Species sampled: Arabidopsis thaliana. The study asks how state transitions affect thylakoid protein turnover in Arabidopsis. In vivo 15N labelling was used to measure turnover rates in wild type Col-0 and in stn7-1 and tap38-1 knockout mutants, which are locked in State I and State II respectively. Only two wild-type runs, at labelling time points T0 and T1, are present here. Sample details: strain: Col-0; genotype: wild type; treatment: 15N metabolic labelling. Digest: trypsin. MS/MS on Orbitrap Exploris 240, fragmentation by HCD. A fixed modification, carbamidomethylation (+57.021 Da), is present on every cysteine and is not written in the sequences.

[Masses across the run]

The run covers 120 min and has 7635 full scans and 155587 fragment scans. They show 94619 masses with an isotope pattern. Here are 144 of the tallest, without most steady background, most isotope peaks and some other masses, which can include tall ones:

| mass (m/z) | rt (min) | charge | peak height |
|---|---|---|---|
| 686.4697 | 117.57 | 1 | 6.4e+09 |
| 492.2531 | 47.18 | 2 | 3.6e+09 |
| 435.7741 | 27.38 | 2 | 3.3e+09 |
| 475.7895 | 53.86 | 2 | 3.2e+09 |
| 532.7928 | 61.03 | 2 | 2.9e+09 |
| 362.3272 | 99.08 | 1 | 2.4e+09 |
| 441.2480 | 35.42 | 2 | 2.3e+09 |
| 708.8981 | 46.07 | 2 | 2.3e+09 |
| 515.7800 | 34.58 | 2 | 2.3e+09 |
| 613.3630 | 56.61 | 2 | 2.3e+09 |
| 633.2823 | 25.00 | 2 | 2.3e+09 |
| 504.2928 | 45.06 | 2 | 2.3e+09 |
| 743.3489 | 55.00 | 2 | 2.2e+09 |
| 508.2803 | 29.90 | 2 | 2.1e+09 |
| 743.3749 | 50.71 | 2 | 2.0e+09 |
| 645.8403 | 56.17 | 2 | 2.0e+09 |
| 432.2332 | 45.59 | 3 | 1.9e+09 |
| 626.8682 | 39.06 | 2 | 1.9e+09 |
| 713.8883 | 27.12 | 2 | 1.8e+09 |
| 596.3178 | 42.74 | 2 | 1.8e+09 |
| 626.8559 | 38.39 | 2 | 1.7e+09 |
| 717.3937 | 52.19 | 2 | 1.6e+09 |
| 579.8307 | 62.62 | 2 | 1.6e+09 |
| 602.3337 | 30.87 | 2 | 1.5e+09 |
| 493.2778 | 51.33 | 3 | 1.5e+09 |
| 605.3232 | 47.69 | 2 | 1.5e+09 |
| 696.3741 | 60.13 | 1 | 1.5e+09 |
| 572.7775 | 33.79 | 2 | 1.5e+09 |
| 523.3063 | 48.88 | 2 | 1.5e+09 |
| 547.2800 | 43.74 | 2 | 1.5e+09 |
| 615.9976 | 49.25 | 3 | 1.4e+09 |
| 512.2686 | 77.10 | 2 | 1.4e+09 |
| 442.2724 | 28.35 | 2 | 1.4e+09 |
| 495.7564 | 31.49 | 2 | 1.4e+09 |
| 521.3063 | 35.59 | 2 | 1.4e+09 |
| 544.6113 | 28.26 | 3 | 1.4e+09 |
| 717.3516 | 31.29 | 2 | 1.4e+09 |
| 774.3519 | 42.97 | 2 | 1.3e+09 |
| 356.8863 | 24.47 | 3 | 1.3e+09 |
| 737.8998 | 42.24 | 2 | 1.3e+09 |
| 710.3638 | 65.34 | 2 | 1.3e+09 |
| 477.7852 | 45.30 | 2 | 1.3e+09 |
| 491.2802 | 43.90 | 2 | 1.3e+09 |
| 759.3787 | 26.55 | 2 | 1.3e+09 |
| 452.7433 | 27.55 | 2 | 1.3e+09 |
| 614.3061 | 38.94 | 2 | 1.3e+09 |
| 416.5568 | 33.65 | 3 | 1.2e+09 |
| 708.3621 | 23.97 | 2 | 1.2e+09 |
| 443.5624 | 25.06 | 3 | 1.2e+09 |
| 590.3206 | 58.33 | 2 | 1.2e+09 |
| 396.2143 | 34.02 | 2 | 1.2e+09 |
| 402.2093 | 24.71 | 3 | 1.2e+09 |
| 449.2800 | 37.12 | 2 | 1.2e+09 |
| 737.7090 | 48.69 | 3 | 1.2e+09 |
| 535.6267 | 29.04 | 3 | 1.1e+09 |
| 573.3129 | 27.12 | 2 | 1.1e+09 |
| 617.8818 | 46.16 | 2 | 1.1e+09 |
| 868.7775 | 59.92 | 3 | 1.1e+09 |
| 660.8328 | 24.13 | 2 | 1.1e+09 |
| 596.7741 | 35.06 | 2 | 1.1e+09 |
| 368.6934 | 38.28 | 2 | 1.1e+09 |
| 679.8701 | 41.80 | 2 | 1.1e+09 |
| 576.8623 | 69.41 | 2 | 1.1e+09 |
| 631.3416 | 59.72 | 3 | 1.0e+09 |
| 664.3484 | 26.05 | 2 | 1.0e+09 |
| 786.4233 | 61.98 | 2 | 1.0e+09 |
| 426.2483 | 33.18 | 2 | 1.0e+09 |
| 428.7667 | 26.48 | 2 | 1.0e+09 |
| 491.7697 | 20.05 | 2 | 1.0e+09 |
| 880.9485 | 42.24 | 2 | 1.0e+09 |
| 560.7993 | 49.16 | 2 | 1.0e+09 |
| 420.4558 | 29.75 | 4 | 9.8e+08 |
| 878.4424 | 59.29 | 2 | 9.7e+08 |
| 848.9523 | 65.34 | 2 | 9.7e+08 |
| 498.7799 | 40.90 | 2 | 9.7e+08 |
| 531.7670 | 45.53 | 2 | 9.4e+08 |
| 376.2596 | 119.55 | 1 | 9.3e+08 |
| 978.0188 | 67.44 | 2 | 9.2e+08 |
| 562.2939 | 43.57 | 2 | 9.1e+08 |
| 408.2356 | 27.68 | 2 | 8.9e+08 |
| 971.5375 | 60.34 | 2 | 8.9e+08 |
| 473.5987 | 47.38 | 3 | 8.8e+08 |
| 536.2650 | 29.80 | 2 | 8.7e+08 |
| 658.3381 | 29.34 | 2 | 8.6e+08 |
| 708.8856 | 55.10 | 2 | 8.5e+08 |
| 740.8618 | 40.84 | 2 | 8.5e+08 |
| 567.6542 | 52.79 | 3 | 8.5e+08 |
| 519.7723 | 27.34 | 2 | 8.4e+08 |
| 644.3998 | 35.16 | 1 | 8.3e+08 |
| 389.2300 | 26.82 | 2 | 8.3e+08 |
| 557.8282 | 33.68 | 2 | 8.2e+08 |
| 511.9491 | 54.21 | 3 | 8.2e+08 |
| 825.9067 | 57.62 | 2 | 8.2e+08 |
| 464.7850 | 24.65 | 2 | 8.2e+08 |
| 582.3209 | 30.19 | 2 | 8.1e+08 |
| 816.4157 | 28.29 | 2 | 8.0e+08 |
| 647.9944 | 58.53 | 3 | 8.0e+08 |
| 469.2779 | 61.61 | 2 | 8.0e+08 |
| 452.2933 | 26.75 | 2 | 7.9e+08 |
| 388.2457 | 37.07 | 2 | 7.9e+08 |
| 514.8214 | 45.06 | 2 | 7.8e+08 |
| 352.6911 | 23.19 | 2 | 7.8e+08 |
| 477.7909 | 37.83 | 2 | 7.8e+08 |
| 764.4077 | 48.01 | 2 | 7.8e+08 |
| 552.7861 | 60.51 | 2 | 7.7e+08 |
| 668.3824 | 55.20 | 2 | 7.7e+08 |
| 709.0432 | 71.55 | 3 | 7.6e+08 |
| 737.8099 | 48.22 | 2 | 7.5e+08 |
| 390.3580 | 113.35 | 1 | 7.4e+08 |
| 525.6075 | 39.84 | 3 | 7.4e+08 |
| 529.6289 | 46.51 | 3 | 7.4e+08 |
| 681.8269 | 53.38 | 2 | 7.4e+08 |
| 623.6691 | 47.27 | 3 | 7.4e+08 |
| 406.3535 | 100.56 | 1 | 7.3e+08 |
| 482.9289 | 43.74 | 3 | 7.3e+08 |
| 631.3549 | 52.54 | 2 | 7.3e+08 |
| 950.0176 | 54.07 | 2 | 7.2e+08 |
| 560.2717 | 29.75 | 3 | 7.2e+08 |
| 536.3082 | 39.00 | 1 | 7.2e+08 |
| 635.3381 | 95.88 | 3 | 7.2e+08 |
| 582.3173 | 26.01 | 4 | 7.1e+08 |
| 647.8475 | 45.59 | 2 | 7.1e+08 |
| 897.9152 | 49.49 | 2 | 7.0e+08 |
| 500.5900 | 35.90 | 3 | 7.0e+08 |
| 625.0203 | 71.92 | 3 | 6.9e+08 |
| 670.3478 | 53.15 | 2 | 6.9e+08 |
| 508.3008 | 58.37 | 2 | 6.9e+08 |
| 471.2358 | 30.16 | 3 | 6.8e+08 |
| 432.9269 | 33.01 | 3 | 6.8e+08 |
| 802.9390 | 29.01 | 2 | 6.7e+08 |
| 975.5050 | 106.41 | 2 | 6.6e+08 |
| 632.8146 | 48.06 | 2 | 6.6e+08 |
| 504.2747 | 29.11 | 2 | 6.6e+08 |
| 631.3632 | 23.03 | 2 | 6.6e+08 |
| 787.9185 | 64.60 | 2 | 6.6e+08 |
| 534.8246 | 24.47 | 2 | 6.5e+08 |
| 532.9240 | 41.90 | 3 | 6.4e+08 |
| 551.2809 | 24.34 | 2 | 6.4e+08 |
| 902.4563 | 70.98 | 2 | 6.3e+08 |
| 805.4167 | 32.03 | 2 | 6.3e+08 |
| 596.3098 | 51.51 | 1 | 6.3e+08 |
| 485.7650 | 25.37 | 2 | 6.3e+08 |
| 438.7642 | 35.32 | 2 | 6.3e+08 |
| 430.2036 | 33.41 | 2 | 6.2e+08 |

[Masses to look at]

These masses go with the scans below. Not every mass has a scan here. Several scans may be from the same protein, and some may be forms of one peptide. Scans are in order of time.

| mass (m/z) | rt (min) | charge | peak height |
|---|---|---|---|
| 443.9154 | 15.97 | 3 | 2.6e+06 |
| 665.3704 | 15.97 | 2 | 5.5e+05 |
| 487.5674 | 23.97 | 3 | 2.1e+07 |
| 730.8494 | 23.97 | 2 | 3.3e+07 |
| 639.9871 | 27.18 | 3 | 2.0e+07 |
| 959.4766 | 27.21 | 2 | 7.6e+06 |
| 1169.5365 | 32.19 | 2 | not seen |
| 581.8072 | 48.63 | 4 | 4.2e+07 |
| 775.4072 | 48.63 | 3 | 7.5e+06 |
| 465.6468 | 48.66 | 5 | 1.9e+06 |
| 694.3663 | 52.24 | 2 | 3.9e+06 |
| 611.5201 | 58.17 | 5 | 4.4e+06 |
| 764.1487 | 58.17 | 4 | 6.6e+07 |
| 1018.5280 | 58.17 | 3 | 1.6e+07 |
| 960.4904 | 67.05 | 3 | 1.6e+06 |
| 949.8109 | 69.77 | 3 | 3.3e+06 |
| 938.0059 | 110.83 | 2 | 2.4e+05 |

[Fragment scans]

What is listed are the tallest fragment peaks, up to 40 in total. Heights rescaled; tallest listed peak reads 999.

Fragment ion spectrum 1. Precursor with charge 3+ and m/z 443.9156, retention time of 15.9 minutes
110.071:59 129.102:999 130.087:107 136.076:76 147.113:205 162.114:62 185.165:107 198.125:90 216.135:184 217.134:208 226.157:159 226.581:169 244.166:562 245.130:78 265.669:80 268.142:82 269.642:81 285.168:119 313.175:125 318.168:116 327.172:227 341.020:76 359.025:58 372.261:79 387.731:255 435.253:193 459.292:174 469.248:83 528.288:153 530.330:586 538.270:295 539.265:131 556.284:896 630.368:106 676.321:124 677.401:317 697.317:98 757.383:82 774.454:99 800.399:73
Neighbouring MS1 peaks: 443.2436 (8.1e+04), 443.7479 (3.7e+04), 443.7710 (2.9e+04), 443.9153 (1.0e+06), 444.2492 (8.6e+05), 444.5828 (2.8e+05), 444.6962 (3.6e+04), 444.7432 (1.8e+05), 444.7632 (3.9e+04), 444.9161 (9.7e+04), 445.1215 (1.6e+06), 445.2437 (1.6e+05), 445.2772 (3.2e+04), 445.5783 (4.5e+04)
Proposed peptides:
1) QRPSSPFASKPK, firm
Marked peaks: 147.113 = y1+ +K; 244.166 = y2+ +P; 372.261 = y3+ +K; 459.292 = y4+ +S; 530.330 = y5+ +A; 265.669 = y5++; 677.401 = y6+ +F; 774.454 = y7+ +P; 387.731 = y7++; 285.168 = b2+ +QR; 469.248 = b4+ +PS; 556.284 = b5+ +S; 327.172 = b6++ +P; 800.399 = b7+ +F; 129.102 = y1-H2O+; 130.087 = y1-NH3+; 226.157 = y2-H2O+; 268.142 = b2-NH3+; 538.270 = b5-H2O+; 539.265 = b5-NH3+; 269.642 = b5-H2O++; 318.168 = b6-H2O++; 528.288 = a5+; 198.125 = SK-H2O internal; 216.135 = SK internal; 217.134 = PF-CO internal; 245.130 = PF internal

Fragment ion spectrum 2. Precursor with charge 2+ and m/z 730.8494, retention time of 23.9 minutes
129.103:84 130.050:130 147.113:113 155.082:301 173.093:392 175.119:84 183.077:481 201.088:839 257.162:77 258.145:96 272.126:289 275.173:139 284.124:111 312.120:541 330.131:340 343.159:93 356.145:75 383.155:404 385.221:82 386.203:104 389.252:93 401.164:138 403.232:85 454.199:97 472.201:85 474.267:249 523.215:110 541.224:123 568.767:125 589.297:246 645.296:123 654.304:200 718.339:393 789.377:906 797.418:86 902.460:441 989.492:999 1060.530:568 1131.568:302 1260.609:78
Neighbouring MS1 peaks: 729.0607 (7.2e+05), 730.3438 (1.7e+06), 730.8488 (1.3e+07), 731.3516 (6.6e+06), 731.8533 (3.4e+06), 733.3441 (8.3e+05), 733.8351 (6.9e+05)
Proposed peptides:
1) EAEAASLAEDAQQK, firm
Marked peaks: 147.113 = y1+ +K; 275.173 = y2+ +Q; 403.232 = y3+ +Q; 474.267 = y4+ +A; 589.297 = y5+ +D; 718.339 = y6+ +E; 789.377 = y7+ +A; 902.460 = y8+ +L; 989.492 = y9+ +S; 1060.530 = y10+ +A; 1131.568 = y11+ +A; 1260.609 = y12+ +E; 201.088 = b2+ +EA; 330.131 = b3+ +E; 401.164 = b4+ +A; 472.201 = b5+ +A; 129.103 = y1-H2O+; 257.162 = y2-H2O+; 258.145 = y2-NH3+; 385.221 = y3-H2O+; 386.203 = y3-NH3+; 183.077 = b2-H2O+; 312.120 = b3-H2O+; 383.155 = b4-H2O+; 454.199 = b5-H2O+; 541.224 = b6-H2O+; 173.093 = a2+; 272.126 = AEA internal

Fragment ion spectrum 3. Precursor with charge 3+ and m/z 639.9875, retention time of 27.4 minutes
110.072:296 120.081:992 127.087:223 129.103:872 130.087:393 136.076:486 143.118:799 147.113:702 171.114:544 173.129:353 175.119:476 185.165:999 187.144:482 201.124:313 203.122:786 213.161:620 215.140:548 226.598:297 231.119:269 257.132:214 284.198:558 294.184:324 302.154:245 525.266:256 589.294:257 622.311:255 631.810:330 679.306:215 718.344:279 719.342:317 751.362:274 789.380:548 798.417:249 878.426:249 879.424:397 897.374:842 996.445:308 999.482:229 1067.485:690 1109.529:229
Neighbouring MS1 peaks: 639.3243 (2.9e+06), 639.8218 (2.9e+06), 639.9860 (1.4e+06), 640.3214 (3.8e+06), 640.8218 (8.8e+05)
Compared with scan 2, the neutral mass is about 457.26 Da heavier. Shared peaks include scan 2's y1+, y5+, y6+ and y7+.
Proposed peptides:
1) LSEKEAEAASLAEDAQQK, good
Marked peaks: 147.113 = y1+ +K; 589.294 = y5+; 718.344 = y6+ +E; 789.380 = y7+ +A; 201.124 = b2+ +LS; 129.103 = y1-H2O+; 130.087 = y1-NH3+; 173.129 = a2+

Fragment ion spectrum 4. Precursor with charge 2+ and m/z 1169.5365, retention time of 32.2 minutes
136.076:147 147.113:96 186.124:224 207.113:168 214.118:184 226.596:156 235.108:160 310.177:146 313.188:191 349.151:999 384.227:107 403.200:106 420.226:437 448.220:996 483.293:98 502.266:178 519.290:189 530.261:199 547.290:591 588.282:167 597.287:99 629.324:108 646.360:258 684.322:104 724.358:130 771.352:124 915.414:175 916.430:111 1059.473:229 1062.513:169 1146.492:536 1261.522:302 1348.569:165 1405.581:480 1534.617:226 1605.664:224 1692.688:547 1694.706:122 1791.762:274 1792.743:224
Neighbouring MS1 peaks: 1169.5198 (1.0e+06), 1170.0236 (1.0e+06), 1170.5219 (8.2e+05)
Proposed peptides:
1) AYNVVVSAEGSN(deam)SGSGSSSSEAYK, firm
Marked peaks: 147.113 = y1+ +K; 310.177 = y2+ +Y; 597.287 = y5+ +SEA; 684.322 = y6+ +S; 771.352 = y7+ +S; 915.414 = y9+ +GS; 1059.473 = y11+ +GS; 1146.492 = y12+ +S; 1261.522 = y13+ +N(deam); 1348.569 = y14+ +S; 1405.581 = y15+ +G; 1534.617 = y16+ +E; 1605.664 = y17+ +A; 1692.688 = y18+ +S; 1791.762 = y19+ +V; 235.108 = b2+ +AY; 349.151 = b3+ +N; 448.220 = b4+ +V; 547.290 = b5+ +V; 646.360 = b6+ +V; 530.261 = b5-NH3+; 629.324 = b6-NH3+; 207.113 = a2+; 420.226 = a4+; 186.124 = NV-CO internal; 214.118 = NV internal; 313.188 = NVV internal; 136.076 = imm Y

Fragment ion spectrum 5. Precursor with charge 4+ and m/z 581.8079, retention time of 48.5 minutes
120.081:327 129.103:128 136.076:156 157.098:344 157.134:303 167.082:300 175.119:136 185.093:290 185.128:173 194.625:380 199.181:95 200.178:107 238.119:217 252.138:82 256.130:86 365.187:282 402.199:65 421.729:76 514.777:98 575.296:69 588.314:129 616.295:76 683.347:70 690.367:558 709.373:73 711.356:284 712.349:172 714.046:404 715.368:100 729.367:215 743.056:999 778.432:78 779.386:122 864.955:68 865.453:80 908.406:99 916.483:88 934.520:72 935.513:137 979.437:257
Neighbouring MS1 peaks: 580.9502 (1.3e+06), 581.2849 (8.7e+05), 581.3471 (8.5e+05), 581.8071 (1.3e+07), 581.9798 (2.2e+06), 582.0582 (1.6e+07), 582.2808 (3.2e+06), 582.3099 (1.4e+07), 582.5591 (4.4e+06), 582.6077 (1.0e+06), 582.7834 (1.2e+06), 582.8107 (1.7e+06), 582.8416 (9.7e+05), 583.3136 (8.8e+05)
Proposed peptides:
1) PSAPSRPVDELFSVIPEDGRR, firm
Marked peaks: 175.119 = y1+ +R; 194.625 = y3++ +GR; 252.138 = y4++ +D; 729.367 = y6+ +PE; 365.187 = y6++; 421.729 = y7++ +I; 514.777 = y9++ +SV; 588.314 = y10++ +F; 709.373 = y12++ +EL; 864.955 = y15++ +PVD; 690.367 = y18+++ +PSR; 714.046 = y19+++ +A; 743.056 = y20+++ +S; 185.093 = b2+ +PS; 256.130 = b3+ +A; 575.296 = b11++; 711.356 = y6-H2O+; 167.082 = b2-H2O+; 238.119 = b3-H2O+; 683.347 = b13-H2O++; 157.098 = a2+; 120.081 = imm F; 865.453 = y15++ 13C

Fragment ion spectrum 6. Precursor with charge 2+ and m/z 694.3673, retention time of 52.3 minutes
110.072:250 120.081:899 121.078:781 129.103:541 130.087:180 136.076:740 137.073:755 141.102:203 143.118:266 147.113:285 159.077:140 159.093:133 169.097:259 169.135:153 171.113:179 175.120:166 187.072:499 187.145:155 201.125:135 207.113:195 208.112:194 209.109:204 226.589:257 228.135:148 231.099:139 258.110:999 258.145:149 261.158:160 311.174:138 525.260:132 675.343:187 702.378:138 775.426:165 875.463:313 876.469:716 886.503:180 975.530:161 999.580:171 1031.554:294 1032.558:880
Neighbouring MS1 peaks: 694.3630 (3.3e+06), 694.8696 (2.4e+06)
Proposed peptides:
1) ADAVGVTVD(-h2o)GLFNK, good
Marked peaks: 147.113 = y1+ +K; 261.158 = y2+ +N; 675.343 = y6+; 875.463 = y8+ +TV; 1031.554 = y10+ +GV; 187.072 = b2+ +AD; 258.110 = b3+ +A; 129.103 = y1-H2O+; 130.087 = y1-NH3+; 159.077 = a2+; 228.135 = AVG internal; 258.145 = GVT internal; 120.081 = imm F

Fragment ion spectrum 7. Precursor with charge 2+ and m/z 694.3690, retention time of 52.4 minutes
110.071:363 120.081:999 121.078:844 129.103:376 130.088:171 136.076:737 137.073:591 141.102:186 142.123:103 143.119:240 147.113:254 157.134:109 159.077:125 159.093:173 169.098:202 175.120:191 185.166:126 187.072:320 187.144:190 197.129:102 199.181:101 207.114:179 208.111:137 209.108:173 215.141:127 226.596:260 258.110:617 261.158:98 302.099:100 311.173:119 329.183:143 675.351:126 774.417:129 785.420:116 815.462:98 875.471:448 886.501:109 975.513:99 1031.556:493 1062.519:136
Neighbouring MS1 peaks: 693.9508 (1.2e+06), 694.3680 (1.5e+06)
The same precursor as scan 6 and at about the same time. Recurring here: that scan's b2+, b3+, y1+, y2+, y6+, y8+ and y10+.
Proposed peptides:
1) ADAVGVTVD(-h2o)GLFNK, good
Marked peaks: 147.113 = y1+ +K; 261.158 = y2+ +N; 675.351 = y6+; 774.417 = y7+ +V; 875.471 = y8+ +T; 1031.556 = y10+ +GV; 187.072 = b2+ +AD; 258.110 = b3+ +A; 129.103 = y1-H2O+; 130.088 = y1-NH3+; 159.077 = a2+; 120.081 = imm F

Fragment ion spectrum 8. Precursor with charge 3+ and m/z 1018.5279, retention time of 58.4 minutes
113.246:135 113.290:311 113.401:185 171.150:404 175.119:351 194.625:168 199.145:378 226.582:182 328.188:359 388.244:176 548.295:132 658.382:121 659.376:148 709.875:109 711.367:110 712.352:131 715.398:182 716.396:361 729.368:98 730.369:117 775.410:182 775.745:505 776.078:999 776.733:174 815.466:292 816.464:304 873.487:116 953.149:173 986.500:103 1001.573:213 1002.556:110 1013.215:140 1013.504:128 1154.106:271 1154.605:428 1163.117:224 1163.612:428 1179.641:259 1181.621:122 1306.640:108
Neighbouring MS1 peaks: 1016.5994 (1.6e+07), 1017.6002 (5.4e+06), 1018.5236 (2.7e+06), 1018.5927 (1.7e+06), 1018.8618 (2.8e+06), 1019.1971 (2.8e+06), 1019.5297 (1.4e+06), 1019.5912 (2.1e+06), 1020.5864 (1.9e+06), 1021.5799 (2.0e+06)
Against scan 5, the neutral mass is about 729.36 Da heavier. The peaks in common include that scan's y1+, y3++ and y6+.
Proposed peptides:
1) VVEVSTDPSAPSRPVDELFSVIPEDGRR, good
Marked peaks: 175.119 = y1+ +R; 388.244 = y3+ +GR; 194.625 = y3++; 729.368 = y6+ +PED; 199.145 = b2+ +VV; 328.188 = b3+ +E; 730.369 = b7+; 1013.504 = b19++; 1163.117 = b22++ +SVI; 712.352 = b7-H2O+; 1154.106 = b22-H2O++; 1154.605 = b22-NH3++; 171.150 = a2+; 1163.612 = b22++ 13C

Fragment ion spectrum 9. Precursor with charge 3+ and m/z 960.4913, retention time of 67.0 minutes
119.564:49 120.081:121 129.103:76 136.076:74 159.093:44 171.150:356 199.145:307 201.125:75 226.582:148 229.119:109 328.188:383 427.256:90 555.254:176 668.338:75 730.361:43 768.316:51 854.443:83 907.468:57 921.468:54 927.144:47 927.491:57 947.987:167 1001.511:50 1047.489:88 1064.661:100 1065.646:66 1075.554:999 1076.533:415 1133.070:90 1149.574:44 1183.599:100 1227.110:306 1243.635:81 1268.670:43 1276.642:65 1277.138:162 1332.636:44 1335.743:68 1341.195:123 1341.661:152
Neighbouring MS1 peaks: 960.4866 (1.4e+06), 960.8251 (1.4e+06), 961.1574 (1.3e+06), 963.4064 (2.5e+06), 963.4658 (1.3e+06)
Proposed peptides:
1) VVEVSTDPSAPSRPVDELFSVIPED(-h2o)GR, speculative
2) VVEVSTDPSAPSRPVDELFSVIPE(-h2o)DGR, speculative
Too few site-determining ions to place the modification firmly.
Marked peaks (best match): 555.254 = y5+; 668.338 = y6+ +I; 854.443 = y8+ +SV; 1001.511 = y9+ +F; 1243.635 = y11+ +EL; 947.987 = y17++; 1075.554 = y20++ +PSA; 1133.070 = y21++ +D; 1183.599 = y22++ +T; 1227.110 = y23++ +S; 1276.642 = y24++ +V; 199.145 = b2+ +VV; 328.188 = b3+ +E; 427.256 = b4+ +V; 730.361 = b7+ +STD; 1332.636 = y25-NH3++; 171.150 = a2+; 201.125 = VE-CO internal; 229.119 = VE internal; 120.081 = imm F; 1277.138 = y24++ 13C

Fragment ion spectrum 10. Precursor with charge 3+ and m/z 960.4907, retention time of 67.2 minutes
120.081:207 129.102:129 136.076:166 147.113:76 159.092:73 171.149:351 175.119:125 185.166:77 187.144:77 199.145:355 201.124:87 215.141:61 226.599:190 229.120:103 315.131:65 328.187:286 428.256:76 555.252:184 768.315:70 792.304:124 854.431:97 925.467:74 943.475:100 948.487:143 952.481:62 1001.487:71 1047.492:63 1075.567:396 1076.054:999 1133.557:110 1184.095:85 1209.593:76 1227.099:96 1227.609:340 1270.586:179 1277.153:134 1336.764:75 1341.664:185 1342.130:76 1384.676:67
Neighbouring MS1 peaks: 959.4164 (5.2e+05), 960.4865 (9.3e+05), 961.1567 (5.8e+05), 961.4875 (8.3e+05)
Proposed peptides:
1) VVEVSTDPSAPSRPVDELFSVIPED(-h2o)GR, speculative
2) VVEVSTDPSAPSRPVDELFSVIPE(-h2o)DGR, speculative
Too few site-determining ions to place the modification firmly.
Marked peaks (best match): 175.119 = y1+ +R; 555.252 = y5+; 854.431 = y8+ +SVI; 1227.099 = y23++; 199.145 = b2+ +VV; 328.187 = b3+ +E; 171.149 = a2+; 120.081 = imm F

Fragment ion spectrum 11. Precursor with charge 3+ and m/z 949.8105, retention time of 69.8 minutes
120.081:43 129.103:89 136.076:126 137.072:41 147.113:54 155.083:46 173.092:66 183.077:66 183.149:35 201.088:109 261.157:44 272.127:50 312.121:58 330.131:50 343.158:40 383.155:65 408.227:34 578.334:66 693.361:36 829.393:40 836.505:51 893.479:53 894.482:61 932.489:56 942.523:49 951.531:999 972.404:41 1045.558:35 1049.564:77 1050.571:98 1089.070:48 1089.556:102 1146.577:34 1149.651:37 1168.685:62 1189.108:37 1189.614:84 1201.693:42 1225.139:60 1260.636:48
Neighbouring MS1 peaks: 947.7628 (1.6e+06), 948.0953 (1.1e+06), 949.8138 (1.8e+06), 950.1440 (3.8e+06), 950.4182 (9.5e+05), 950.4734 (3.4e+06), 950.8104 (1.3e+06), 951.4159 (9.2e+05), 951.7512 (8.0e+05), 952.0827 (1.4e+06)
Relative to scan 2, this peptide measures about 1386.73 Da heavier. Shared peaks include scan 2's b2+, b3+ and y1+.
Proposed peptides:
1) EAEAASLAEDAQQKADAVGVTVDGLFNK, good
Marked peaks: 147.113 = y1+ +K; 261.157 = y2+ +N; 408.227 = y3+ +F; 578.334 = y5+ +GL; 693.361 = y6+ +D; 893.479 = y8+ +TV; 1049.564 = y10+ +GV; 201.088 = b2+ +EA; 330.131 = b3+ +E; 129.103 = y1-H2O+; 183.077 = b2-H2O+; 312.121 = b3-H2O+; 383.155 = b4-H2O+; 173.092 = a2+; 272.127 = AEA internal; 120.081 = imm F; 1050.571 = y10+ 13C

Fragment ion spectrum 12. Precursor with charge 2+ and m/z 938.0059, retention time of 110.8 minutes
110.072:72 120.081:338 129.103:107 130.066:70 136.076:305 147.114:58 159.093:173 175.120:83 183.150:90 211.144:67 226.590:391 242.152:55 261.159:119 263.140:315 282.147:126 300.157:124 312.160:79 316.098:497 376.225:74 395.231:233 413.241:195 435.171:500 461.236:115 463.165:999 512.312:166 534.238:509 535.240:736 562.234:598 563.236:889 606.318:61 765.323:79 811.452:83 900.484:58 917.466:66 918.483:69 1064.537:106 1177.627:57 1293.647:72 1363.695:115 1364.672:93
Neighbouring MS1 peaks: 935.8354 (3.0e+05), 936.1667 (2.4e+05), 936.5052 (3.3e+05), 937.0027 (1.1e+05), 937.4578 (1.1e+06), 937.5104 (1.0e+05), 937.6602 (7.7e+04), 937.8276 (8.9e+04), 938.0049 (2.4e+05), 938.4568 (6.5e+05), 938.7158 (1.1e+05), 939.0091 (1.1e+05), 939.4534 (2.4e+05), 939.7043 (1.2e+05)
Proposed peptides:
1) (fo)-IASLVADIFANTAVAENK, good
Marked peaks: 147.114 = y1+ +K; 261.159 = y2+ +N; 461.236 = y4+ +AE; 917.466 = y9+; 1064.537 = y10+ +F; 1177.627 = y11+ +I; 1363.695 = y13+ +AD; 300.157 = b3+ +(fo)-IAS; 413.241 = b4+ +L; 512.312 = b5+ +V; 811.452 = b8+ +ADI; 129.103 = y1-H2O+; 282.147 = b3-H2O+; 395.231 = b4-H2O+; 242.152 = AVA internal; 120.081 = imm F

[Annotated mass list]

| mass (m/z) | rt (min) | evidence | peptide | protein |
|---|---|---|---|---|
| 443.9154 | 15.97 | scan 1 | QRPSSPFASKPK | PTAC16 |
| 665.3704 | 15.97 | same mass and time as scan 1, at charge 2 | QRPSSPFASKPK | PTAC16 |
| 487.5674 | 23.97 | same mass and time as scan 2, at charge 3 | EAEAASLAEDAQQK | PTAC16 |
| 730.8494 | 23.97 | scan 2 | EAEAASLAEDAQQK | PTAC16 |
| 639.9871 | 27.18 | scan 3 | LSEKEAEAASLAEDAQQK | PTAC16 |
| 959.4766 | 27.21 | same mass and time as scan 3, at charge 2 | LSEKEAEAASLAEDAQQK | PTAC16 |
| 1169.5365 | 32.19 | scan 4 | AYNVVVSAEGSN(deam)SGSGSSSSEAYK | PTAC16 |
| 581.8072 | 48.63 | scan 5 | PSAPSRPVDELFSVIPEDGRR | PTAC16 |
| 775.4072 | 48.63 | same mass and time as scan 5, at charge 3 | PSAPSRPVDELFSVIPEDGRR | PTAC16 |
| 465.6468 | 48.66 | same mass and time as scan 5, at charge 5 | PSAPSRPVDELFSVIPEDGRR | PTAC16 |
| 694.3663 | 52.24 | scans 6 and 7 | ADAVGVTVD(-h2o)GLFNK | PTAC16 |
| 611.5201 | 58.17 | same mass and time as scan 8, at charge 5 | VVEVSTDPSAPSRPVDELFSVIPEDGRR | PTAC16 |
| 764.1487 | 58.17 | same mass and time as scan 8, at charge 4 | VVEVSTDPSAPSRPVDELFSVIPEDGRR | PTAC16 |
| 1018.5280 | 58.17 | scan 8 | VVEVSTDPSAPSRPVDELFSVIPEDGRR | PTAC16 |
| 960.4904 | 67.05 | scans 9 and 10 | VVEVSTDPSAPSRPVDELFSVIPED(-h2o)GR (only a guess) | PTAC16, if the peptide is right |
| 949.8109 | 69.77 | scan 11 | EAEAASLAEDAQQKADAVGVTVDGLFNK | PTAC16 |
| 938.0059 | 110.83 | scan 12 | (fo)-IASLVADIFANTAVAENK | PTAC16 |

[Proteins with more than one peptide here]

- Scans 1, 2, 3, 4, 5, 6, 7, 8, 11 and 12: 9 peptides of Protein PLASTID TRANSCRIPTIONALLY ACTIVE 16, chloroplastic (PTAC16, Q9STF2). These scans cover residues 272-295, 301-346, 386-417 and 470-481 of its 510 residues. Scans 9 and 10 may belong here too.